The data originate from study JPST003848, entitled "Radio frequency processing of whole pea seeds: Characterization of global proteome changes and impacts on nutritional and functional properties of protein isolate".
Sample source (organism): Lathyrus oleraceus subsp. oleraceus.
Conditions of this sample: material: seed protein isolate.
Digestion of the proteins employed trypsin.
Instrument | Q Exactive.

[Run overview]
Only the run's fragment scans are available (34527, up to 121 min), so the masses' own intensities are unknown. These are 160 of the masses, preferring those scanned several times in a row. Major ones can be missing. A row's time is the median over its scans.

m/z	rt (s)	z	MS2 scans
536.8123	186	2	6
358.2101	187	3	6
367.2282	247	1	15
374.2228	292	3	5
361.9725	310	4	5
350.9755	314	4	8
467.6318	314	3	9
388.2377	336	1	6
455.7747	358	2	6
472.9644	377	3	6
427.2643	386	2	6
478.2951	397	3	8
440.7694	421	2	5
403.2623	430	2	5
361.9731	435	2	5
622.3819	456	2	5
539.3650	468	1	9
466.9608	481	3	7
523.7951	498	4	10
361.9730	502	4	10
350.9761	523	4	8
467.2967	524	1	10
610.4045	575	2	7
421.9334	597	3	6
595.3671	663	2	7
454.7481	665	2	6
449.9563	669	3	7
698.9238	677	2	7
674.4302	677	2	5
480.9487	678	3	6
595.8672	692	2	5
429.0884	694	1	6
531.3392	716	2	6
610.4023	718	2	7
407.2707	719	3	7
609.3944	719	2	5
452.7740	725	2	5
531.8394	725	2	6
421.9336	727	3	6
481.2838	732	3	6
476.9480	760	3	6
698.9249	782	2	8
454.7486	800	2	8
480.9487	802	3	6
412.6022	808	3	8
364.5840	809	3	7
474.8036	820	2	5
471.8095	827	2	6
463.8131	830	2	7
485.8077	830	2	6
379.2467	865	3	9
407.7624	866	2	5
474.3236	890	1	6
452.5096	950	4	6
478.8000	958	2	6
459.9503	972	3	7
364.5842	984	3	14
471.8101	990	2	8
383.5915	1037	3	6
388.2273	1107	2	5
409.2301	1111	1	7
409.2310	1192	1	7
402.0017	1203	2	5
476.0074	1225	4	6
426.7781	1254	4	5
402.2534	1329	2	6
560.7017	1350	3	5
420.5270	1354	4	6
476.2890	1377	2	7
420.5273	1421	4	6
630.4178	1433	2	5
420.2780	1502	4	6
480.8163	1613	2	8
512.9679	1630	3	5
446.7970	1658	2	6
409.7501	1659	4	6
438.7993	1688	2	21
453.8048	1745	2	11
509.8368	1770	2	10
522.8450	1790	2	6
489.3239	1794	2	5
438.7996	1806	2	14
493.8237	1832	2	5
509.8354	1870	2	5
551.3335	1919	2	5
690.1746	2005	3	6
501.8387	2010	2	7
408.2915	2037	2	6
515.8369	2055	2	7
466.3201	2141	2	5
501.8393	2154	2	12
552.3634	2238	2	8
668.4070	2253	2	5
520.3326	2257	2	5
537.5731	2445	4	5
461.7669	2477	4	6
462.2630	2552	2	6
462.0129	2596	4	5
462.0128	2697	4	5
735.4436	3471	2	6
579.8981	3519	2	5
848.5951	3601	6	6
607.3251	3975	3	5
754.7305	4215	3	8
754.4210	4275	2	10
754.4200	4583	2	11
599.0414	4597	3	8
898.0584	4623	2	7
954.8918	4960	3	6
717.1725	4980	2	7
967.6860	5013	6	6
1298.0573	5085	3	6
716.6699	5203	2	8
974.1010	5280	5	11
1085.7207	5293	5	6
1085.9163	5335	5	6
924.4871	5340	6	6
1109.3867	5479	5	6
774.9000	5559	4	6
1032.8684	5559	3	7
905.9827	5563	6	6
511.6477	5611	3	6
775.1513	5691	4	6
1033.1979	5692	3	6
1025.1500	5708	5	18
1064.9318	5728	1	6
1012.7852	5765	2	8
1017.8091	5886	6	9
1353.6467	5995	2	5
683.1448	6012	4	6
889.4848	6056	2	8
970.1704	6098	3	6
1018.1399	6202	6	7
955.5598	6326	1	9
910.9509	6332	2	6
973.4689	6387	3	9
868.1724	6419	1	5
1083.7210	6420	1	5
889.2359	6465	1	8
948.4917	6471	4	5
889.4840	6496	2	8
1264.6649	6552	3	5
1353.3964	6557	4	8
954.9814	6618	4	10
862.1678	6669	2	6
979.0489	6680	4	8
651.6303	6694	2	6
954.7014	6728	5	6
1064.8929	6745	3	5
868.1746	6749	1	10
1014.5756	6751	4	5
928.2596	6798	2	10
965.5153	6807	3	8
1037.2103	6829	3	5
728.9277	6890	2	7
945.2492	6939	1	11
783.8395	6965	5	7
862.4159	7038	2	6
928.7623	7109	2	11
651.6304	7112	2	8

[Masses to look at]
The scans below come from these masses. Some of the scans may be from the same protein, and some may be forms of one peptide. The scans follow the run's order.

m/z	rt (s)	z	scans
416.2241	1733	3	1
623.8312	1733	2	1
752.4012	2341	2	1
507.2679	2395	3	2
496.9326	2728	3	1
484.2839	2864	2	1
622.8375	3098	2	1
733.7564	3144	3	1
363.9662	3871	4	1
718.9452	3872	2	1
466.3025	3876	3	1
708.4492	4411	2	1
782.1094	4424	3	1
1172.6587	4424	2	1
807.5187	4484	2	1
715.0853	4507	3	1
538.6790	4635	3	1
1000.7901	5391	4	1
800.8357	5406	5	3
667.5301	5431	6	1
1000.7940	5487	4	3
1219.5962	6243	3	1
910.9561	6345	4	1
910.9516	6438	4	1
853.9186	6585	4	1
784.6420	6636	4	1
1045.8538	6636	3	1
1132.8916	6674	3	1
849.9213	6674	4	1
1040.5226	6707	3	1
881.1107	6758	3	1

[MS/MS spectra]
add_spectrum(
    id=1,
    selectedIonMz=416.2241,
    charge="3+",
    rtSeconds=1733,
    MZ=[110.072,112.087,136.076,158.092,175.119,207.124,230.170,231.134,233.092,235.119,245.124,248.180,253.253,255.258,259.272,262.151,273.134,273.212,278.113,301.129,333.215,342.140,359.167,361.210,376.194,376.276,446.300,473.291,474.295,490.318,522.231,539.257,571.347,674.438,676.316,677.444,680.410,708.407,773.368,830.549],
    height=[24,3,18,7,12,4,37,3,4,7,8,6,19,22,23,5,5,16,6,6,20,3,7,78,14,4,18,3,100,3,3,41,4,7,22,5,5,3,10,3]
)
Peak assignments: 110.072 = Imm-H; 112.087 = Imm-R-NH3; 136.076 = Imm-Y; 158.092 = y1-NH3; 175.119 = y1; 207.124 = internal PH-CO; 230.170 = whole tag; 235.119 = internal PH; 245.124 = y2-NH3; 262.151 = y2; 273.134 = internal HY-CO; 278.113 = internal YN; 301.129 = internal HY; 333.215 = a1; 359.167 = y3-NH3; 361.210 = b1; 376.194 = y3; 446.300 = a2; 474.295 = b2; 522.231 = y4-NH3; 539.257 = y4; 571.347 = b3; 676.316 = y5; 680.410 = a4; 708.407 = b4; 773.368 = y6
Rank 1: [TMT6plex]-MLPHYNSR (very strong)

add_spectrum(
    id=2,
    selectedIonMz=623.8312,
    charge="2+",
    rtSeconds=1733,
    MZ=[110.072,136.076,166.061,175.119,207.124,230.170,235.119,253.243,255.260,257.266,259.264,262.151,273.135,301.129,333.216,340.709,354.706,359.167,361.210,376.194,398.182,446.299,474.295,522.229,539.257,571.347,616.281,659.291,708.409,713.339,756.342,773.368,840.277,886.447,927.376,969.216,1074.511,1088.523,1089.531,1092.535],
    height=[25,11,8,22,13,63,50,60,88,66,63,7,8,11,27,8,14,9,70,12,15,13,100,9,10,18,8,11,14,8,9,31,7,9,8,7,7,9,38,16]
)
Same neutral mass as scan 1, at another charge and at about the same time. The peaks in common include that scan's b2, b3, b4, y1, y2, y3, y4 and y6.
Peak assignments: 110.072 = Imm-H; 136.076 = Imm-Y; 175.119 = y1; 207.124 = internal PH-CO; 230.170 = whole tag; 235.119 = internal PH; 262.151 = y2; 273.135 = internal HY-CO; 301.129 = internal HY; 333.216 = a1; 354.706 = b4²⁺; 359.167 = y3-NH3; 361.210 = b1; 376.194 = y3; 398.182 = internal PHY; 446.299 = a2; 474.295 = b2; 522.229 = y4-NH3; 539.257 = y4; 571.347 = b3; 659.291 = y5-NH3; 708.409 = b4; 756.342 = y6-NH3; 773.368 = y6; 886.447 = y7
Rank 1: [TMT6plex]-MLPHYNSR (very strong)

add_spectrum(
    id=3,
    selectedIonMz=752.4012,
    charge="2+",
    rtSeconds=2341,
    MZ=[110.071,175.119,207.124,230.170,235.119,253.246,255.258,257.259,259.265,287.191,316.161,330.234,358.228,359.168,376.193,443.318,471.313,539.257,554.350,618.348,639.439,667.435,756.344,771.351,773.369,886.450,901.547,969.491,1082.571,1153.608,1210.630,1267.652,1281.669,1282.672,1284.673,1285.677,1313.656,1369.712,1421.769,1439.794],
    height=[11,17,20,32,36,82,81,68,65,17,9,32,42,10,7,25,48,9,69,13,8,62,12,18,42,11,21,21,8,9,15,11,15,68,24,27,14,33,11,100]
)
Compared with scan 1, the neutral mass is about 257.14 Da heavier. Recurring here: scan 1's y1, y3, y4 and y6. Moved by the same mass: that scan's b1 to 618.348 (b4 here).
Peak assignments: 110.071 = Imm-H; 175.119 = y1; 230.170 = whole tag; 287.191 = b1; 330.234 = a2; 358.228 = b2; 359.168 = y3-NH3; 376.193 = y3; 443.318 = a3; 471.313 = b3; 539.257 = y4; 554.350 = b4-CH4SO; 618.348 = b4; 667.435 = b5-CH4SO; 756.344 = y6-NH3; 773.369 = y6; 886.450 = y7; 901.547 = b7-CH4SO; 969.491 = y8-CH4SO; 1082.571 = y9-CH4SO; 1153.608 = y10-CH4SO
Rank 1: [TMT6plex]-GALM[Oxidation]LPHYNSR (very strong)

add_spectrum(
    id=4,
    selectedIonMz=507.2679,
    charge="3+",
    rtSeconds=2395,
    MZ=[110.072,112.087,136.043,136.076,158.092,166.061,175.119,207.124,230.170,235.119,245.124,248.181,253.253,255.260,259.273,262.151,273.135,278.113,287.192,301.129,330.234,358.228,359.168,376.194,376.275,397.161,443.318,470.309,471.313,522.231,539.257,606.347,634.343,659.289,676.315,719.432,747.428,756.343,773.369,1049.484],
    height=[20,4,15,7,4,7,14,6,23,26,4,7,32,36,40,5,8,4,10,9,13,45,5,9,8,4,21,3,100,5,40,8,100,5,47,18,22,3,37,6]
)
Relative to scan 3, this peptide measures about 15.99 Da heavier. The peaks in common include that scan's b1, b2, b3, y1, y3, y4 and y6. Shifted by that mass: scan 3's b4 to 634.343.
Peak assignments: 110.072 = Imm-H; 112.087 = Imm-R-NH3; 136.076 = Imm-Y; 158.092 = y1-NH3; 175.119 = y1; 207.124 = internal PH-CO; 230.170 = whole tag; 235.119 = internal PH; 245.124 = y2-NH3; 262.151 = y2; 273.135 = internal HY-CO; 278.113 = internal YN; 287.192 = b1; 301.129 = internal HY; 330.234 = a2; 358.228 = b2; 359.168 = y3-NH3; 376.194 = y3; 443.318 = a3; 471.313 = b3; 522.231 = y4-NH3; 539.257 = y4; 606.347 = a4; 634.343 = b4; 659.289 = y5-NH3; 676.315 = y5; 719.432 = a5; 747.428 = b5; 756.343 = y6-NH3; 773.369 = y6; 1049.484 = y8
Rank 1: [TMT6plex]-GALM[Dioxidation]LPHYNSR (strong)

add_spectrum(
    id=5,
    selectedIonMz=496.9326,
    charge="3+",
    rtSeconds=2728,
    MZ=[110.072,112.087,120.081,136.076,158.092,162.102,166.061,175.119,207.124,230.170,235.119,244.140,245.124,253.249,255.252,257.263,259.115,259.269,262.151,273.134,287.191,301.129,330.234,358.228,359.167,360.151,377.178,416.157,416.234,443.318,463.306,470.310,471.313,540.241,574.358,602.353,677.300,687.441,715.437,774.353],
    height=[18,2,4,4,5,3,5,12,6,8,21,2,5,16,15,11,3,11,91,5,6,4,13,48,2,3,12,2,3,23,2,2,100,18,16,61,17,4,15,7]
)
Against scan 3, the neutral mass is about 15.01 Da lighter. Shared peaks include scan 3's b1, b2, b3 and y1.
Peak assignments: 110.072 = Imm-H; 112.087 = Imm-R-NH3; 136.076 = Imm-Y; 158.092 = y1-NH3; 175.119 = y1; 207.124 = internal PH-CO; 230.170 = whole tag; 235.119 = internal PH; 244.140 = y2-H2O; 245.124 = y2-NH3; 262.151 = y2; 273.134 = internal HY-CO; 287.191 = b1; 301.129 = internal HY; 330.234 = a2; 358.228 = b2; 359.167 = y3-H2O; 360.151 = y3-NH3; 377.178 = y3; 416.157 = internal HYN[Deamidated]; 443.318 = a3; 471.313 = b3; 540.241 = y4; 574.358 = a4; 602.353 = b4; 677.300 = y5; 687.441 = a5; 715.437 = b5; 774.353 = y6
Rank 1: [TMT6plex]-GALMLPHYN[Deamidated]SR (very strong)

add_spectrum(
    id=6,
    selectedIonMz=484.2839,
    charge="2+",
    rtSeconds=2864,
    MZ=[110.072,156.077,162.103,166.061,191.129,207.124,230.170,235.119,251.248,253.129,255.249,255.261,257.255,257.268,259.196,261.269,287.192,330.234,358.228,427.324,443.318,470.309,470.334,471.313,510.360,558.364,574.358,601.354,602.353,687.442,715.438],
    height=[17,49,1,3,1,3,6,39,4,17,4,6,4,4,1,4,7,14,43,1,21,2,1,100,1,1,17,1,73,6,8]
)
Relative to scan 5, the neutral mass is about 521.22 Da lighter. Shared peaks include scan 5's b1, b2, b3, b4 and b5. Moved by the same mass: scan 5's y5 to 156.077 (y1 here), y6 to 253.129 (y2 here).
Peak assignments: 110.072 = Imm-H; 156.077 = y1; 230.170 = whole tag; 235.119 = y2-H2O; 253.129 = y2; 259.196 = a1; 287.192 = b1; 330.234 = a2; 358.228 = b2; 443.318 = a3; 471.313 = b3; 574.358 = a4; 602.353 = b4; 687.442 = a5; 715.438 = b5
Rank 1: [TMT6plex]-GALMLPH (very strong)

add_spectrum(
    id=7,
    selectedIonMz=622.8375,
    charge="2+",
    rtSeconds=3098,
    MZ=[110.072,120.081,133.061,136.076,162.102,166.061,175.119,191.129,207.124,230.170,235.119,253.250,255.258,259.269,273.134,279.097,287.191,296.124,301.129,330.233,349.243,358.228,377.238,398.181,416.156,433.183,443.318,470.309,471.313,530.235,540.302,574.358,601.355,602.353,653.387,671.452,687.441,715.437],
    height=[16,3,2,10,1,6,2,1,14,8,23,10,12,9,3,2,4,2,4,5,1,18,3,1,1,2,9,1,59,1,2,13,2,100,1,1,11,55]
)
Against scan 6, the neutral mass is about 277.11 Da heavier. Shared peaks include scan 6's b1, b2, b3, b4 and b5. Moved by the same mass: that scan's y1 to 433.183 (y3 here), y2 to 530.235 (y4 here).
Peak assignments: 110.072 = Imm-H; 133.061 = y1; 136.076 = Imm-Y; 207.124 = internal PH-CO; 230.170 = whole tag; 235.119 = internal PH; 273.134 = internal HY-CO; 279.097 = y2-NH3; 287.191 = b1; 296.124 = y2; 301.129 = internal HY; 330.233 = a2; 358.228 = b2; 398.181 = internal PHY; 416.156 = y3-NH3; 433.183 = y3; 443.318 = a3; 471.313 = b3; 530.235 = y4; 574.358 = a4; 602.353 = b4; 687.441 = a5; 715.437 = b5
Rank 1: [TMT6plex]-GALMLPHYN (very strong)

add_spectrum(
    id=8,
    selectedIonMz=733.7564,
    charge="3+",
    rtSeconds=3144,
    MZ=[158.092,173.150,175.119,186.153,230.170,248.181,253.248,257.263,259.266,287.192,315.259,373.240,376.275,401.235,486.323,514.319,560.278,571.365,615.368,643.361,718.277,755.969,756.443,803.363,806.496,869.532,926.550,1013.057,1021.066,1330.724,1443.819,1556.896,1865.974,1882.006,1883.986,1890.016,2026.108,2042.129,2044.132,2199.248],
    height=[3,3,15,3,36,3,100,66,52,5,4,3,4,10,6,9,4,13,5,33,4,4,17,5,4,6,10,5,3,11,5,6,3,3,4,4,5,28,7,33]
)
Peak assignments: 158.092 = y1-NH3; 175.119 = y1; 230.170 = whole tag; 287.192 = b1; 373.240 = a2; 401.235 = b2; 486.323 = a3; 514.319 = b3; 560.278 = y4; 615.368 = a4; 643.361 = b4; 755.969 = b10²⁺; 756.443 = b5; 803.363 = y6; 869.532 = b6; 926.550 = b7; 1330.724 = y9; 1443.819 = y10; 1556.896 = y11; 2199.248 = precursor
Rank 1: [TMT6plex]-GNLELLGLK[TMT6plex]NEQQER (very strong)

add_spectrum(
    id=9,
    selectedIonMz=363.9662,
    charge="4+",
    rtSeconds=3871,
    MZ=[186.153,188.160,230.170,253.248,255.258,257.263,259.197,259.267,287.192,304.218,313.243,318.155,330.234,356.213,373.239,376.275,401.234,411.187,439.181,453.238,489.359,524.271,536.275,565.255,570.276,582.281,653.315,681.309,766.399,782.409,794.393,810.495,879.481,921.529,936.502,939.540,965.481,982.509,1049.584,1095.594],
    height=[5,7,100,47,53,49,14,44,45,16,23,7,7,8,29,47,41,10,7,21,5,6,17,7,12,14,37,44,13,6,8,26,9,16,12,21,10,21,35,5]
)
Peak assignments: 230.170 = whole tag; 259.197 = a1; 287.192 = b1; 330.234 = y4²⁺; 373.239 = a2; 376.275 = y1; 401.234 = b2; 489.359 = y2; 653.315 = a4; 681.309 = b4; 766.399 = a5; 794.393 = b5; 921.529 = y6-H2O; 939.540 = y6
Rank 1: [TMT6plex]-GNLELLGLK[TMT6plex] plus a calcium ion in place of two protons (+37.947 Da), site not determined (strong)

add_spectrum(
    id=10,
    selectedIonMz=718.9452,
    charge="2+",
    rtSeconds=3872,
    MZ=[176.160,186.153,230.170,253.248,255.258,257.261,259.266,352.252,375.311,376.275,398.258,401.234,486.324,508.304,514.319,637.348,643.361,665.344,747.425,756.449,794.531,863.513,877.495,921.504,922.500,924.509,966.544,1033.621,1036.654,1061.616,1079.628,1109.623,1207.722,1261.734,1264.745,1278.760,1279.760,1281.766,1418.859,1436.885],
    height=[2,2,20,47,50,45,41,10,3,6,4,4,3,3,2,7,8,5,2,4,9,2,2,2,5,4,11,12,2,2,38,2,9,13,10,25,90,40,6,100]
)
Peak assignments: none
Rank 1: no reliable match

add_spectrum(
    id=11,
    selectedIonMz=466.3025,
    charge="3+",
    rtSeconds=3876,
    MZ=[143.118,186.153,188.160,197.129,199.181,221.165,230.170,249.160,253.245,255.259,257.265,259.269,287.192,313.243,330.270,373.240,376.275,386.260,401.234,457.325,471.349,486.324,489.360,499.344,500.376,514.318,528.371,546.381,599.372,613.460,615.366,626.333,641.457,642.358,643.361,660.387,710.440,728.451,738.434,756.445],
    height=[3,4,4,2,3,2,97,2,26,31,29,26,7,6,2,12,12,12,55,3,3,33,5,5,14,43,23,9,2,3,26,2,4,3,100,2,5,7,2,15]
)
Peak assignments: none
Rank 1: no confident match

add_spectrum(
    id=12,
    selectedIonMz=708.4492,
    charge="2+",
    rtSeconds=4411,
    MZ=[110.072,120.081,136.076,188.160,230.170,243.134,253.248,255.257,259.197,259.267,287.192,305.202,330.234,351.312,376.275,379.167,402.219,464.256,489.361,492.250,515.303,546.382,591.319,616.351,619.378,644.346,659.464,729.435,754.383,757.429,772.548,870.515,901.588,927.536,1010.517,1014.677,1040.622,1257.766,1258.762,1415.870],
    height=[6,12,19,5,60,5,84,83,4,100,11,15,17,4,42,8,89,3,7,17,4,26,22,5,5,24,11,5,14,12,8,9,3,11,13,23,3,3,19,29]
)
Relative to scan 9, the neutral mass is about 36.95 Da lighter. Recurring here: scan 9's b1, y1, y2 and y4²⁺. Shifted by that mass: that scan's b4 to 644.346, b5 to 757.429.
Peak assignments: 230.170 = whole tag; 259.197 = a1; 287.192 = b1; 330.234 = y4²⁺; 376.275 = y1; 402.219 = b2; 489.361 = y2; 515.303 = b3; 546.382 = y3; 616.351 = a4; 644.346 = b4; 659.464 = y4; 729.435 = a5; 757.429 = b5; 772.548 = y5; 870.515 = b6; 901.588 = y6; 927.536 = b7; 1014.677 = y7; 1040.622 = b8
Rank 1: [TMT6plex]-GN[Deamidated]LELLGLK[TMT6plex] (very strong)

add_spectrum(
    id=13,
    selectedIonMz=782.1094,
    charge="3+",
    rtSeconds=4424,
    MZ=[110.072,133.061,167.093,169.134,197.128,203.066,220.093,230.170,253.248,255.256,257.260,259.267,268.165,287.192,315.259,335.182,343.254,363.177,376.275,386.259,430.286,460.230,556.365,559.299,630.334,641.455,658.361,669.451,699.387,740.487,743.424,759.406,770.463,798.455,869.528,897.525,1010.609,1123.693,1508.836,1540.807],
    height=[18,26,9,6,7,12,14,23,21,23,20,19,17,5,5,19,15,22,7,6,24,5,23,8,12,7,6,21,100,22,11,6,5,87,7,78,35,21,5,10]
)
Peak assignments: 110.072 = Imm-H; 133.061 = y1; 169.134 = internal PV-CO; 197.128 = internal PV; 203.066 = y2-NH3; 220.093 = y2; 230.170 = whole tag; 268.165 = internal PVA; 315.259 = a1; 343.254 = b1; 363.177 = internal PAGH; 430.286 = b2; 460.230 = internal PAGHP; 559.299 = internal PAGHPV; 699.387 = b5; 770.463 = a6; 798.455 = b6; 869.528 = a7; 897.525 = b7; 1010.609 = b8; 1123.693 = b9
Rank 1: [TMT6plex]-LSPGDVVIIPAGHPVAITASSN (strong)

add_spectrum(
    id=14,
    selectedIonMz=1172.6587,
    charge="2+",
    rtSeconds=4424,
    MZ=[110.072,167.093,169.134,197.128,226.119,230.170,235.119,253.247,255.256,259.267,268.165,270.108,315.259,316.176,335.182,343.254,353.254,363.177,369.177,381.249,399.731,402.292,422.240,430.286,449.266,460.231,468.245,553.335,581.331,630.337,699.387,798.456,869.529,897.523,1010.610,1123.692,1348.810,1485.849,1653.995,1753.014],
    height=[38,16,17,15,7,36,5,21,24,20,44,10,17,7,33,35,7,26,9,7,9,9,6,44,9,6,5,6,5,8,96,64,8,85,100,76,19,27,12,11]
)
The same neutral mass as scan 13, at another charge and at about the same time. Shared peaks include that scan's b1, b2, b5, b6, b7, b8 and b9.
Peak assignments: 110.072 = Imm-H; 169.134 = internal PV-CO; 197.128 = internal PV; 226.119 = internal PAG; 230.170 = whole tag; 235.119 = internal HP; 268.165 = internal PVA; 270.108 = internal PGD; 315.259 = a1; 343.254 = b1; 363.177 = internal PAGH; 369.177 = internal PGDV; 381.249 = internal PVAI; 402.292 = a2; 430.286 = b2; 460.231 = internal PAGHP; 468.245 = internal PGDVV; 553.335 = internal PVAITA; 581.331 = internal PGDVVI; 699.387 = b5; 798.456 = b6; 869.529 = a7; 897.523 = b7; 1010.610 = b8; 1123.692 = b9; 1348.810 = b12; 1485.849 = b13; 1753.014 = b16
Rank 1: [TMT6plex]-LSPGDVVIIPAGHPVAITASSN (strong)

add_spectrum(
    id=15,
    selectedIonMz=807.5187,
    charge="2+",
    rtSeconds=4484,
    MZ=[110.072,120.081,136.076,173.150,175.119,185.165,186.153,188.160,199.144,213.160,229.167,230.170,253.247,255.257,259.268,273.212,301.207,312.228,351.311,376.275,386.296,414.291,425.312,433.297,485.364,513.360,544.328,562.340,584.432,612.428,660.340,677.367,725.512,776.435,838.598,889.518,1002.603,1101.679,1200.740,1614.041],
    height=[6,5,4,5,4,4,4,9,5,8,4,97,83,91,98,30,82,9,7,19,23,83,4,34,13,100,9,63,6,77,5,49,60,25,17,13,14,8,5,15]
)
Peak assignments: 185.165 = internal IV-CO; 199.144 = internal VV; 213.160 = internal IV; 230.170 = whole tag; 273.212 = a1; 301.207 = b1; 312.228 = internal IVV; 376.275 = y1; 386.296 = a2; 414.291 = b2; 425.312 = internal IVVL; 433.297 = y2; 485.364 = a3; 513.360 = b3; 544.328 = y3-H2O; 562.340 = y3; 584.432 = a4; 612.428 = b4; 660.340 = y4-NH3; 677.367 = y4; 725.512 = b5; 776.435 = y5; 838.598 = b6; 889.518 = y6; 1002.603 = y7; 1101.679 = y8; 1200.740 = y9
Rank 1: [TMT6plex]-AIVVLLVN[Deamidated]EGK[TMT6plex] (very strong)

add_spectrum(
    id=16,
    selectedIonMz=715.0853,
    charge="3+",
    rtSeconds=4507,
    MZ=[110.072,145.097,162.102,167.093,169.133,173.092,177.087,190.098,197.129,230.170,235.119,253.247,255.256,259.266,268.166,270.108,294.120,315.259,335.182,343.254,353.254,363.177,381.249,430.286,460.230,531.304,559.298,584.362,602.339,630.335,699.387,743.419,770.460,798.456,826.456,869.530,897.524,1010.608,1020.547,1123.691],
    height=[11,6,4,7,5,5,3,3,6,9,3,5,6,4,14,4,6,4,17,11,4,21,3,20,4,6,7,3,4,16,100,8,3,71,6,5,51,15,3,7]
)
Compared with scan 14, the neutral mass is about 201.07 Da lighter. Recurring here: that scan's b1, b2, b5, b6, b7, b8 and b9.
Peak assignments: 110.072 = Imm-H; 145.097 = internal TA-CO; 169.133 = internal PV-CO; 173.092 = internal TA; 177.087 = y2; 197.129 = internal PV; 230.170 = whole tag; 235.119 = internal HP; 268.166 = internal PVA; 270.108 = internal PGD; 315.259 = a1; 343.254 = b1; 363.177 = internal PAGH; 381.249 = internal PVAI; 430.286 = b2; 460.230 = internal PAGHP; 559.298 = internal PAGHPV; 584.362 = b4; 699.387 = b5; 770.460 = a6; 798.456 = b6; 869.530 = a7; 897.524 = b7; 1010.608 = b8; 1020.547 = y11; 1123.691 = b9
Rank 1: [TMT6plex]-LSPGDVVIIPAGHPVAITAS (strong)

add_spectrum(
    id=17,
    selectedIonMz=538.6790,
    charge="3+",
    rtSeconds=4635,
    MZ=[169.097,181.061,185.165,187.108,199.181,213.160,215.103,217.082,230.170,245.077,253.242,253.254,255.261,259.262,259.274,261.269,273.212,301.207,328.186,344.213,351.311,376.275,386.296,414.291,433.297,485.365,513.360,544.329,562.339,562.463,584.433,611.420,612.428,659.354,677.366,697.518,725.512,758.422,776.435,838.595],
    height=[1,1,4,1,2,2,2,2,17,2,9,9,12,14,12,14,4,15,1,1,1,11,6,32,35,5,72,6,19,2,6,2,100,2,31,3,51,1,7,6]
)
Same neutral mass as scan 15, at another charge, but 3 min later. Recurring here: that scan's b4, b5, b6, y1, y2, y3, y4 and y5.
Peak assignments: 185.165 = internal IV-CO; 187.108 = internal VN[Deamidated]-CO; 213.160 = internal IV; 215.103 = internal VN[Deamidated]; 217.082 = internal N[Deamidated]E-CO; 230.170 = whole tag; 245.077 = internal N[Deamidated]E; 273.212 = a1; 301.207 = b1; 328.186 = internal LVN[Deamidated]; 376.275 = y1; 386.296 = a2; 414.291 = b2; 433.297 = y2; 485.365 = a3; 513.360 = b3; 544.329 = y3-H2O; 562.339 = y3; 584.433 = a4; 612.428 = b4; 659.354 = y4-H2O; 677.366 = y4; 697.518 = a5; 725.512 = b5; 758.422 = y5-H2O; 776.435 = y5; 838.595 = b6
Rank 1: [TMT6plex]-AIVVLLVN[Deamidated]EGK[TMT6plex] (very strong)

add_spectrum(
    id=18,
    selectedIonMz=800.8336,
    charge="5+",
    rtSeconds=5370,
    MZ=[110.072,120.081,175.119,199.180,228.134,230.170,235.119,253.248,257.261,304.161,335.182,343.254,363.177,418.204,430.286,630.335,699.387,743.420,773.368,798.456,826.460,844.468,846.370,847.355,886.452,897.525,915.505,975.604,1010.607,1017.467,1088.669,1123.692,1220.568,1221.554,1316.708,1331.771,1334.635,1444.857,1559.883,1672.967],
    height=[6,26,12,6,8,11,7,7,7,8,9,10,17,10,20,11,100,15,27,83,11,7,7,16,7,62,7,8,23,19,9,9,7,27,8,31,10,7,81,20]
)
Against scan 13, this peptide measures about 1655.83 Da heavier. The peaks in common include scan 13's b1, b2, b5, b6, b7, b8 and b9.
Peak assignments: 110.072 = Imm-H; 120.081 = Imm-F; 175.119 = y1; 228.134 = internal NL; 230.170 = whole tag; 235.119 = internal HP; 304.161 = y2; 343.254 = b1; 363.177 = internal PAGH; 418.204 = y3; 430.286 = b2; 699.387 = b5; 798.456 = b6; 847.355 = y7; 897.525 = b7; 1010.607 = b8; 1017.467 = y9; 1123.692 = b9; 1221.554 = y11; 1334.635 = y12
Rank 1: [TMT6plex]-LSPGDVVIIPAGHPVAITASSNLNLLGFGINAEN[Deamidated]NER (moderate); [TMT6plex]-LSPGDVVIIPAGHPVAITASSNLNLLGFGIN[Deamidated]AENNER (very weak); [TMT6plex]-LSPGDVVIIPAGHPVAITASSNLNLLGFGINAENN[Deamidated]ER (very weak)
The peaks do not settle the modification site.

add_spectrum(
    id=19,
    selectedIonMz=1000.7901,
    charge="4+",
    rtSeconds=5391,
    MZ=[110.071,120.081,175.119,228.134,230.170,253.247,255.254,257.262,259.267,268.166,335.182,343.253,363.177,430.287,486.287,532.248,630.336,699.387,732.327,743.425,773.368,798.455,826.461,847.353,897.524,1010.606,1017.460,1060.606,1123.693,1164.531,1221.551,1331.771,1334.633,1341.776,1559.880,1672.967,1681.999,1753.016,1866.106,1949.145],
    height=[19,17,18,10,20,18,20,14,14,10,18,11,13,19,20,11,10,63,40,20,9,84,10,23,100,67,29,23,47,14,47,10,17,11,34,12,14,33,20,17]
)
Against scan 13, this peptide measures about 1655.82 Da heavier. Shared peaks include scan 13's b1, b2, b5, b6, b7, b8 and b9.
Peak assignments: 110.071 = Imm-H; 120.081 = Imm-F; 175.119 = y1; 228.134 = internal NL; 230.170 = whole tag; 268.166 = internal PVA; 343.253 = b1; 363.177 = internal PAGH; 430.287 = b2; 532.248 = y4; 699.387 = b5; 732.327 = y6; 798.455 = b6; 847.353 = y7; 897.524 = b7; 1010.606 = b8; 1017.460 = y9; 1123.693 = b9; 1164.531 = y10; 1221.551 = y11; 1334.633 = y12; 1681.999 = b15; 1753.016 = b16; 1866.106 = b17; 1949.145 = b18-H2O
Rank 1: [TMT6plex]-LSPGDVVIIPAGHPVAITASSNLNLLGFGIN[Deamidated]AENNER (very strong)

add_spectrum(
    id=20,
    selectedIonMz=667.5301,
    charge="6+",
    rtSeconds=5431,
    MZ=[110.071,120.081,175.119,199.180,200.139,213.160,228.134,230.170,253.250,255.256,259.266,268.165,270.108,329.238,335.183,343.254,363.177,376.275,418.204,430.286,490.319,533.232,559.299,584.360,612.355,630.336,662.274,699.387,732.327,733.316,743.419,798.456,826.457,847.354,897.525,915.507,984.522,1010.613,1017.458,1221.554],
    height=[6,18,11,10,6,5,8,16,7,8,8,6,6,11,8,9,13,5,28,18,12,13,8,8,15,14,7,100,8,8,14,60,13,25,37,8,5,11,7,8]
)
Same neutral mass as scan 19, in a different charge state. A modification may sit on another residue here, which would move the fragments between the two sites. Shared peaks include scan 19's b5, b6, b7, b8, y1, y7, y9 and y11.
Peak assignments: 110.071 = Imm-H; 120.081 = Imm-F; 175.119 = y1; 200.139 = internal NL-CO; 213.160 = internal VI; 228.134 = internal NL; 230.170 = whole tag; 268.165 = internal PVA; 270.108 = internal PGD; 343.254 = b1; 363.177 = internal PAGH; 418.204 = y3; 430.286 = b2; 533.232 = y4; 559.299 = internal PAGHPV; 584.360 = b4; 662.274 = y5; 699.387 = b5; 733.316 = y6; 798.456 = b6; 847.354 = y7; 897.525 = b7; 1010.613 = b8; 1017.458 = y9; 1221.554 = y11
Rank 1: [TMT6plex]-LSPGDVVIIPAGHPVAITASSNLNLLGFGINAEN[Deamidated]NER (strong)

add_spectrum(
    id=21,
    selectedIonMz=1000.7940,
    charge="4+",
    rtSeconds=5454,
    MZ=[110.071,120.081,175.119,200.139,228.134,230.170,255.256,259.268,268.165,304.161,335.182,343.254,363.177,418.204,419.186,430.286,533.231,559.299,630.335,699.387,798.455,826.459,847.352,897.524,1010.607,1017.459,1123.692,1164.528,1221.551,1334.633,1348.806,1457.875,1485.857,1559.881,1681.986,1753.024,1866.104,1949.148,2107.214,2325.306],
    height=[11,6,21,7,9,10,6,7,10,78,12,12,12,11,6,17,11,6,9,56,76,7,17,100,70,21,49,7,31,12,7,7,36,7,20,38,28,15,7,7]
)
Same neutral mass as scan 20, in a different charge state and at about the same time. A modification may sit on another residue here, which would move the fragments between the two sites. Recurring here: scan 20's b6, b7, b8, y1, y4, y7, y9 and y11.
Peak assignments: 110.071 = Imm-H; 120.081 = Imm-F; 175.119 = y1; 200.139 = internal NL-CO; 228.134 = internal NL; 230.170 = whole tag; 268.165 = internal PVA; 304.161 = y2; 343.254 = b1; 363.177 = internal PAGH; 419.186 = y3; 430.286 = b2; 533.231 = y4; 559.299 = internal PAGHPV; 699.387 = b5; 798.455 = b6; 847.352 = y7; 897.524 = b7; 1010.607 = b8; 1017.459 = y9; 1123.692 = b9; 1164.528 = y10; 1221.551 = y11; 1334.633 = y12; 1348.806 = b12; 1457.875 = a13; 1485.857 = b13; 1681.986 = b15; 1753.024 = b16; 1866.104 = b17; 1949.148 = b18-H2O; 2107.214 = b20-H2O
Rank 1: [TMT6plex]-LSPGDVVIIPAGHPVAITASSNLNLLGFGINAENN[Deamidated]ER (strong); [TMT6plex]-LSPGDVVIIPAGHPVAITASSNLNLLGFGINAEN[Deamidated]NER (very weak)
The peaks do not settle the modification site.

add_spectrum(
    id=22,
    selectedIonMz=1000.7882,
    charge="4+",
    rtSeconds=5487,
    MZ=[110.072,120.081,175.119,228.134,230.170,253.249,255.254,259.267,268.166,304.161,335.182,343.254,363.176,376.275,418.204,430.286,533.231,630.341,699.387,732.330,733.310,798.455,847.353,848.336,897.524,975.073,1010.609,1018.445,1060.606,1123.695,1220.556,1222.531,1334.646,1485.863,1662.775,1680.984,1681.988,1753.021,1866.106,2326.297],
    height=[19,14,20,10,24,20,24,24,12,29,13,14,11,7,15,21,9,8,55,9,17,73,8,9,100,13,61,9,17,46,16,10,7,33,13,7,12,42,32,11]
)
Same precursor as scan 19, but 2 min later. A modification may sit on another residue here, which would move the fragments between the two sites. Recurring here: scan 19's b7, b8, b9, b15, b16, b17, y1 and y7.
Peak assignments: 110.072 = Imm-H; 120.081 = Imm-F; 175.119 = y1; 228.134 = internal NL; 230.170 = whole tag; 268.166 = internal PVA; 304.161 = y2; 343.254 = b1; 363.176 = internal PAGH; 418.204 = y3; 430.286 = b2; 533.231 = y4; 699.387 = b5; 733.310 = y6; 798.455 = b6; 847.353 = y7; 897.524 = b7; 975.073 = b18-H2O²⁺; 1010.609 = b8; 1123.695 = b9; 1485.863 = b13; 1681.988 = b15; 1753.021 = b16; 1866.106 = b17; 2326.297 = b22
Rank 1: [TMT6plex]-LSPGDVVIIPAGHPVAITASSNLNLLGFGINAEN[Deamidated]NER (moderate); [TMT6plex]-LSPGDVVIIPAGHPVAITASSNLNLLGFGINAENN[Deamidated]ER (very weak)
The peaks do not settle the modification site.

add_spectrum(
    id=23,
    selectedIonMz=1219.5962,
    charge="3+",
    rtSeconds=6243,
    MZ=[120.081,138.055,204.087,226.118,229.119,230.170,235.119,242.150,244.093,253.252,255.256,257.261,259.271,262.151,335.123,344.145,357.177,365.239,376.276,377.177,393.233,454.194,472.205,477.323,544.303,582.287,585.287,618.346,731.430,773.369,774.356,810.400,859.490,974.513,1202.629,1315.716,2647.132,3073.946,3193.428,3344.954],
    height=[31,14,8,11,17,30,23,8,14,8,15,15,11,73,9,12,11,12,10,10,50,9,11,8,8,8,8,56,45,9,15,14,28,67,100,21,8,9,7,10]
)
Relative to scan 5, the neutral mass is about 2167.99 Da heavier. The peaks in common include that scan's y2, y3 and y6.
Peak assignments: 120.081 = Imm-F; 226.118 = internal PQ; 229.119 = internal DL; 230.170 = whole tag; 235.119 = internal PH; 242.150 = internal QL; 244.093 = internal QD; 262.151 = y2; 344.145 = internal DLD; 357.177 = internal LQD; 365.239 = a1; 377.177 = y3; 393.233 = b1; 472.205 = internal QDLD; 582.287 = internal PQLQD; 618.346 = b3; 731.430 = b4; 774.356 = y6; 859.490 = b5; 974.513 = b6; 1202.629 = b8; 1315.716 = b9
Rank 1: [+229.1629]-YPQLQDLDLFVSC[+45.9877]VEINEGALM[+15.9949]LPHYN[+0.9840]SR (strong)

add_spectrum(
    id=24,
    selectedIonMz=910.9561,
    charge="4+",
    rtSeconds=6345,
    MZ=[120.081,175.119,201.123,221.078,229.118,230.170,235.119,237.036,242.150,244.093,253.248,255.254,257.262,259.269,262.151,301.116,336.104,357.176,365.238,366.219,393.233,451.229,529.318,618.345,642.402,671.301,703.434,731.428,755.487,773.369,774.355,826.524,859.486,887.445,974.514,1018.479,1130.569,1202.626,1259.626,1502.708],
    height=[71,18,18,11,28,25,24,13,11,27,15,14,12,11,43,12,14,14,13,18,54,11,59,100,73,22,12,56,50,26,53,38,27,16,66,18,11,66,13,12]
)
Against scan 23, the neutral mass is about 15.97 Da lighter. Shared peaks include that scan's b1, b3, b4, b5, b6, b8, y2 and y6.
Peak assignments: 120.081 = Imm-F; 175.119 = y1; 201.123 = internal DL-CO; 229.118 = internal DL; 230.170 = whole tag; 235.119 = internal PH; 237.036 = internal SC[+45.9877]; 242.150 = internal QL; 244.093 = internal QD; 262.151 = y2; 301.116 = internal NEG; 336.104 = internal VSC[+45.9877]; 357.176 = internal LQD; 365.238 = a1; 393.233 = b1; 618.345 = b3; 703.434 = a4; 731.428 = b4; 774.355 = y6; 859.486 = b5; 887.445 = y7; 974.514 = b6; 1018.479 = y8; 1202.626 = b8; 1259.626 = y11; 1502.708 = y13
Rank 1: [+229.1629]-YPQLQDLDLFVSC[+45.9877]VEINEGALMLPHYN[+0.9840]SR (strong)

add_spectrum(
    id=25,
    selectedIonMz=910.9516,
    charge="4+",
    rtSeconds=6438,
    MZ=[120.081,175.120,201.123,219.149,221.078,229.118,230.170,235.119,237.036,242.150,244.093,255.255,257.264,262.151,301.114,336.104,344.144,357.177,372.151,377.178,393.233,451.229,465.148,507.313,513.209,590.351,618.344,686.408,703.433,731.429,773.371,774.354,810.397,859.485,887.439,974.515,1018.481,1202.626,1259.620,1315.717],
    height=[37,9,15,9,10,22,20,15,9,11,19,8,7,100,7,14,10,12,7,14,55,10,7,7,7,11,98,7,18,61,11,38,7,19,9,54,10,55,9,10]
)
The same precursor as scan 24, but 2 min later. Shared peaks include that scan's b6, b8, y1, y2, y6, y7, y8 and y11.
Peak assignments: 120.081 = Imm-F; 175.120 = y1; 201.123 = internal DL-CO; 229.118 = internal DL; 230.170 = whole tag; 235.119 = internal PH; 237.036 = internal SC[+45.9877]; 242.150 = internal QL; 244.093 = internal QD; 262.151 = y2; 301.114 = internal NEG; 336.104 = internal VSC[+45.9877]; 344.144 = internal DLD; 357.177 = internal LQD; 372.151 = internal NEGA; 377.178 = y3; 393.233 = b1; 465.148 = internal SC[+45.9877]VE; 513.209 = internal PHYN[+0.9840]; 590.351 = a3; 618.344 = b3; 703.433 = a4; 731.429 = b4; 774.354 = y6; 859.485 = b5; 887.439 = y7; 974.515 = b6; 1018.481 = y8; 1202.626 = b8; 1259.620 = y11; 1315.717 = b9
Rank 1: [+229.1629]-YPQLQDLDLFVSC[+45.9877]VEINEGALMLPHYN[+0.9840]SR (strong)

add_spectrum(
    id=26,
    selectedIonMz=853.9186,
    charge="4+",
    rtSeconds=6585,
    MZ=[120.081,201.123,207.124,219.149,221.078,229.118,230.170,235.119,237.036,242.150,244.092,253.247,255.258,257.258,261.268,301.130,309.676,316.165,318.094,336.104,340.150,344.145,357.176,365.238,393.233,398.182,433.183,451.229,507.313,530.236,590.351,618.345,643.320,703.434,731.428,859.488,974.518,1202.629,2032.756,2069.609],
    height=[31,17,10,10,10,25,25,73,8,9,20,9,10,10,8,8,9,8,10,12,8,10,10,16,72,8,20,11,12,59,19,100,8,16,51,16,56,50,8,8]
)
Relative to scan 23, the neutral mass is about 244.12 Da lighter. The peaks in common include scan 23's b1, b3, b4, b5, b6 and b8. Shifted by that mass: that scan's y6 to 530.236 (y4 here).
Peak assignments: 120.081 = Imm-F; 201.123 = internal DL-CO; 207.124 = internal PH-CO; 229.118 = internal DL; 230.170 = whole tag; 235.119 = internal PH; 237.036 = internal SC[+45.9877]; 242.150 = internal QL; 244.092 = internal QD; 301.130 = internal HY; 318.094 = internal VSC[+45.9877]-H2O; 336.104 = internal VSC[+45.9877]; 344.145 = internal DLD; 357.176 = internal LQD; 365.238 = a1; 393.233 = b1; 398.182 = internal PHY; 433.183 = y3; 530.236 = y4; 590.351 = a3; 618.345 = b3; 643.320 = y5; 703.434 = a4; 731.428 = b4; 859.488 = b5; 974.518 = b6; 1202.629 = b8
Rank 1: [+229.1629]-YPQLQDLDLFVSC[+45.9877]VEINEGALM[+15.9949]LPHYN (strong)

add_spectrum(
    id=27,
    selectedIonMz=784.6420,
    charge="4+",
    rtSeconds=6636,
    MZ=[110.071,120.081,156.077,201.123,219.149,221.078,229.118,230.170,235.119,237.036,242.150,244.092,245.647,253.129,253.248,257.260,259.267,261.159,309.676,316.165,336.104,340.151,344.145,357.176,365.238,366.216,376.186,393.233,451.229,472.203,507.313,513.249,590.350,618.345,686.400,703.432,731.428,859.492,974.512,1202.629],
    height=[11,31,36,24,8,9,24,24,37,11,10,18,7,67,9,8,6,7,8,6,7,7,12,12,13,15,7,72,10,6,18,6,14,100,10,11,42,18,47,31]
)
Relative to scan 26, the neutral mass is about 277.11 Da lighter. The peaks in common include scan 26's b1, b3, b4, b5, b6 and b8. Moved by the same mass: that scan's y3 to 156.077 (y1 here), y4 to 253.129 (y2 here), y5 to 366.216 (y3 here).
Peak assignments: 110.071 = Imm-H; 120.081 = Imm-F; 156.077 = y1; 201.123 = internal DL-CO; 229.118 = internal DL; 230.170 = whole tag; 235.119 = y2-H2O; 237.036 = internal SC[+45.9877]; 242.150 = internal QL; 244.092 = internal QD; 253.129 = y2; 261.159 = internal LF; 336.104 = internal VSC[+45.9877]; 344.145 = internal DLD; 357.176 = internal LQD; 365.238 = a1; 366.216 = y3; 376.186 = internal DLF; 393.233 = b1; 472.203 = internal QDLD; 513.249 = y4; 590.350 = a3; 618.345 = b3; 703.432 = a4; 731.428 = b4; 859.492 = b5; 974.512 = b6; 1202.629 = b8
Rank 1: [+229.1629]-YPQLQDLDLFVSC[+45.9877]VEINEGALM[+15.9949]LPH (strong)

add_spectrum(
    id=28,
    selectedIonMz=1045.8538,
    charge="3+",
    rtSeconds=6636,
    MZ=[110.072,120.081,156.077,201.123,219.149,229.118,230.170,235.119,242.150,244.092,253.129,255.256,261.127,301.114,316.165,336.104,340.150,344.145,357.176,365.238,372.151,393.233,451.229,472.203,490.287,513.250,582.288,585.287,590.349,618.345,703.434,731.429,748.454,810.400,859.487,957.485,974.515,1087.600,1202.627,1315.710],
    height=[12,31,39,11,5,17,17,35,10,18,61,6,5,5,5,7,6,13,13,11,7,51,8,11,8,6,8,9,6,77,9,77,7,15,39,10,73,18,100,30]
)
The same neutral mass as scan 27, at another charge and at about the same time. Recurring here: scan 27's b3, b4, b5, b6, b8, y1, y2 and y4.
Peak assignments: 110.072 = Imm-H; 120.081 = Imm-F; 156.077 = y1; 201.123 = internal DL-CO; 229.118 = internal DL; 230.170 = whole tag; 235.119 = y2-H2O; 242.150 = internal QL; 244.092 = internal QD; 253.129 = y2; 261.127 = internal LM[+15.9949]; 301.114 = internal NEG; 336.104 = internal VSC[+45.9877]; 344.145 = internal DLD; 357.176 = internal LQD; 365.238 = a1; 372.151 = internal NEGA; 393.233 = b1; 472.203 = internal QDLD; 490.287 = b2; 513.250 = y4; 582.288 = internal PQLQD; 590.349 = a3; 618.345 = b3; 703.434 = a4; 731.429 = b4; 859.487 = b5; 957.485 = b6-NH3; 974.515 = b6; 1087.600 = b7; 1202.627 = b8; 1315.710 = b9
Rank 1: [+229.1629]-YPQLQDLDLFVSC[+45.9877]VEINEGALM[+15.9949]LPH (strong)

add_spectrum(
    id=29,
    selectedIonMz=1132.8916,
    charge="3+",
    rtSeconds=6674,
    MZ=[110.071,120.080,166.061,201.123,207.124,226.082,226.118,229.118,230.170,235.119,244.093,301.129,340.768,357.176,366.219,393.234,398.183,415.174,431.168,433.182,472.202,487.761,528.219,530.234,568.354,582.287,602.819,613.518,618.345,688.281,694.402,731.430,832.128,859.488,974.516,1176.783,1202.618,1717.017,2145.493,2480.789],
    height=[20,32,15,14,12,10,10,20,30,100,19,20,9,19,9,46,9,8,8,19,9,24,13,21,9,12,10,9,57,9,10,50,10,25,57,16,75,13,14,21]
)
Relative to scan 26, the neutral mass is about 15.99 Da lighter. Recurring here: scan 26's b1, b3, b4, b5, b6, b8, y3 and y4.
Peak assignments: 110.071 = Imm-H; 120.080 = Imm-F; 201.123 = internal DL-CO; 207.124 = internal PH-CO; 226.118 = internal PQ; 229.118 = internal DL; 230.170 = whole tag; 235.119 = internal PH; 244.093 = internal QD; 301.129 = internal HY; 357.176 = internal LQD; 393.234 = b1; 398.183 = internal PHY; 415.174 = y3-H2O; 433.182 = y3; 472.202 = internal QDLD; 530.234 = y4; 582.287 = internal PQLQD; 618.345 = b3; 731.430 = b4; 859.488 = b5; 974.516 = b6; 1202.618 = b8
Rank 1: [+229.1629]-YPQLQDLDLFVSC[+45.9877]VEINEGALMLPHYN (strong)

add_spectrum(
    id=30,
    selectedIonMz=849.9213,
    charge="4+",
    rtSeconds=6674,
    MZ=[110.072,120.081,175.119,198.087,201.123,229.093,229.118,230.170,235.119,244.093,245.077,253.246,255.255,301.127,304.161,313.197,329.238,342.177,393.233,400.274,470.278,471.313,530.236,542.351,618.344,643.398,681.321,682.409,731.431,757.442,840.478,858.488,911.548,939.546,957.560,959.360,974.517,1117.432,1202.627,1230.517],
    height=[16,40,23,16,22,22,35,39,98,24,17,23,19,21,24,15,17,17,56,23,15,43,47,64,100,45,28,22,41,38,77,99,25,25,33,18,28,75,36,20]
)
Same neutral mass as scan 29, at another charge and at about the same time. Recurring here: that scan's b1, b3, b4, b6, b8 and y4.
Peak assignments: 110.072 = Imm-H; 120.081 = Imm-F; 230.170 = whole tag; 393.233 = b1; 530.236 = y4; 618.344 = b3; 731.431 = b4; 974.517 = b6; 1202.627 = b8
Rank 1: [+229.1629]-YPQLQDLDLFVSC[+45.9877]VEINEGALMLPHYN (weak)

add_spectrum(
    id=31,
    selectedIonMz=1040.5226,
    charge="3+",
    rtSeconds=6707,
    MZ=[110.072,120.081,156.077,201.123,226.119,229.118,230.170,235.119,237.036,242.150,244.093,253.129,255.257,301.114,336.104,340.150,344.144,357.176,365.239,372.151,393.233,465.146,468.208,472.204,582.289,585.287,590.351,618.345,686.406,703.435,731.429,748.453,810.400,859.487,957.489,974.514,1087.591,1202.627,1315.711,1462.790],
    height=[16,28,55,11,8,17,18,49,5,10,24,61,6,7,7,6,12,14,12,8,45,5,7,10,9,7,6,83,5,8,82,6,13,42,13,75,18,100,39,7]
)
Compared with scan 27, the neutral mass is about 15.99 Da lighter. Shared peaks include scan 27's b1, b3, b4, b5, b6, b8, y1 and y2.
Peak assignments: 110.072 = Imm-H; 120.081 = Imm-F; 156.077 = y1; 201.123 = internal DL-CO; 226.119 = internal PQ; 229.118 = internal DL; 230.170 = whole tag; 235.119 = y2-H2O; 237.036 = internal SC[+45.9877]; 242.150 = internal QL; 244.093 = internal QD; 253.129 = y2; 301.114 = internal NEG; 336.104 = internal VSC[+45.9877]; 344.144 = internal DLD; 357.176 = internal LQD; 365.239 = a1; 372.151 = internal NEGA; 393.233 = b1; 465.146 = internal SC[+45.9877]VE; 472.204 = internal QDLD; 582.289 = internal PQLQD; 590.351 = a3; 618.345 = b3; 703.435 = a4; 731.429 = b4; 859.487 = b5; 957.489 = b6-NH3; 974.514 = b6; 1087.591 = b7; 1202.627 = b8; 1315.711 = b9; 1462.790 = b10
Rank 1: [+229.1629]-YPQLQDLDLFVSC[+45.9877]VEINEGALMLPH (strong)

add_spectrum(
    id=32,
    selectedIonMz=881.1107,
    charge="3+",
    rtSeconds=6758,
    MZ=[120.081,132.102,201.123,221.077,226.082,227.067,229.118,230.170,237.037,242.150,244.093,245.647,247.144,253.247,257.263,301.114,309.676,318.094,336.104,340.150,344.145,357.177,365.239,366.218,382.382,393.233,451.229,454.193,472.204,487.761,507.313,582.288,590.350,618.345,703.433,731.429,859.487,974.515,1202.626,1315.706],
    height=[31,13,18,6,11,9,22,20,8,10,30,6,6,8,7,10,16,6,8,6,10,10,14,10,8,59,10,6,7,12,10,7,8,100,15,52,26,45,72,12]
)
Against scan 31, the neutral mass is about 478.24 Da lighter. The peaks in common include scan 31's b1, b3, b4, b5, b6, b8 and b9.
Peak assignments: 120.081 = Imm-F; 132.102 = y1; 201.123 = internal DL-CO; 229.118 = internal DL; 230.170 = whole tag; 237.037 = internal SC[+45.9877]; 242.150 = y3-H2O; 244.093 = internal QD; 247.144 = internal FV; 301.114 = internal NEG; 318.094 = internal VSC[+45.9877]-H2O; 336.104 = internal VSC[+45.9877]; 344.145 = internal DLD; 357.177 = internal LQD; 365.239 = a1; 393.233 = b1; 472.204 = internal QDLD; 582.288 = internal PQLQD; 590.350 = a3; 618.345 = b3; 703.433 = a4; 731.429 = b4; 859.487 = b5; 974.515 = b6; 1202.626 = b8; 1315.706 = b9
Rank 1: [+229.1629]-YPQLQDLDLFVSC[+45.9877]VEINEGAL (strong)

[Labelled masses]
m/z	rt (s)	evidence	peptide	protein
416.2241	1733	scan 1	[TMT6plex]-MLPHYNSR	cvc
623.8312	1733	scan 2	[TMT6plex]-MLPHYNSR	cvc
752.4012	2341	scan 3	[TMT6plex]-GALM[Oxidation]LPHYNSR	cvc
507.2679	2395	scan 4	[TMT6plex]-GALM[Dioxidation]LPHYNSR	cvc
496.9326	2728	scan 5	[TMT6plex]-GALMLPHYN[Deamidated]SR	cvc
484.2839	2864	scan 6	[TMT6plex]-GALMLPH	cvc
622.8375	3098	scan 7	[TMT6plex]-GALMLPHYN	cvc
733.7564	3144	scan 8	[TMT6plex]-GNLELLGLK[TMT6plex]NEQQER	cvc
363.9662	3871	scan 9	[TMT6plex]-GNLELLGLK[TMT6plex] plus a calcium ion in place of two protons (+37.947 Da), site not determined	cvc
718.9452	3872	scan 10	unassigned	-
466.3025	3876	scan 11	unassigned	-
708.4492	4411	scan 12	[TMT6plex]-GN[Deamidated]LELLGLK[TMT6plex]	cvc
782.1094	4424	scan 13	[TMT6plex]-LSPGDVVIIPAGHPVAITASSN	cvc
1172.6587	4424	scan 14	[TMT6plex]-LSPGDVVIIPAGHPVAITASSN	cvc
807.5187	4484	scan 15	[TMT6plex]-AIVVLLVN[Deamidated]EGK[TMT6plex]	cvc
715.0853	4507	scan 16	[TMT6plex]-LSPGDVVIIPAGHPVAITAS	cvc
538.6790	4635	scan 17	[TMT6plex]-AIVVLLVN[Deamidated]EGK[TMT6plex]	cvc
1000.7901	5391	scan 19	[TMT6plex]-LSPGDVVIIPAGHPVAITASSNLNLLGFGIN[Deamidated]AENNER	cvc
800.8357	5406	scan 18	[TMT6plex]-LSPGDVVIIPAGHPVAITASSNLNLLGFGINAEN[Deamidated]NER (site uncertain)	cvc
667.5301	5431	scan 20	[TMT6plex]-LSPGDVVIIPAGHPVAITASSNLNLLGFGINAEN[Deamidated]NER	cvc
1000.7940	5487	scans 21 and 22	[TMT6plex]-LSPGDVVIIPAGHPVAITASSNLNLLGFGINAENN[Deamidated]ER (site uncertain)	cvc
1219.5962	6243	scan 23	[+229.1629]-YPQLQDLDLFVSC[+45.9877]VEINEGALM[+15.9949]LPHYN[+0.9840]SR	cvc
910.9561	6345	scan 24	[+229.1629]-YPQLQDLDLFVSC[+45.9877]VEINEGALMLPHYN[+0.9840]SR	cvc
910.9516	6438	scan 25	[+229.1629]-YPQLQDLDLFVSC[+45.9877]VEINEGALMLPHYN[+0.9840]SR	cvc
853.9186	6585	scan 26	[+229.1629]-YPQLQDLDLFVSC[+45.9877]VEINEGALM[+15.9949]LPHYN	cvc
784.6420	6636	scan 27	[+229.1629]-YPQLQDLDLFVSC[+45.9877]VEINEGALM[+15.9949]LPH	cvc
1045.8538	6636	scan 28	[+229.1629]-YPQLQDLDLFVSC[+45.9877]VEINEGALM[+15.9949]LPH	cvc
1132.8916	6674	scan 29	[+229.1629]-YPQLQDLDLFVSC[+45.9877]VEINEGALMLPHYN	cvc
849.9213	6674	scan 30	[+229.1629]-YPQLQDLDLFVSC[+45.9877]VEINEGALMLPHYN (uncertain)	cvc, if the peptide is right
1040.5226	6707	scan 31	[+229.1629]-YPQLQDLDLFVSC[+45.9877]VEINEGALMLPH	cvc
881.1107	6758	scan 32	[+229.1629]-YPQLQDLDLFVSC[+45.9877]VEINEGAL	cvc

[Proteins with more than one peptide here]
- Scans 1, 2, 3, 4, 5, 6, 7, 8, 9, 12, 13, 14, 15, 16, 17, 18, 19, 20, 21, 22, 23, 24, 25, 26, 27, 28, 29, 31 and 32: 14 peptides of Convicilin (cvc, Q9M3X6). These scans cover residues 437-491 and 508-544 of its 613 residues. Scan 30 may belong here too.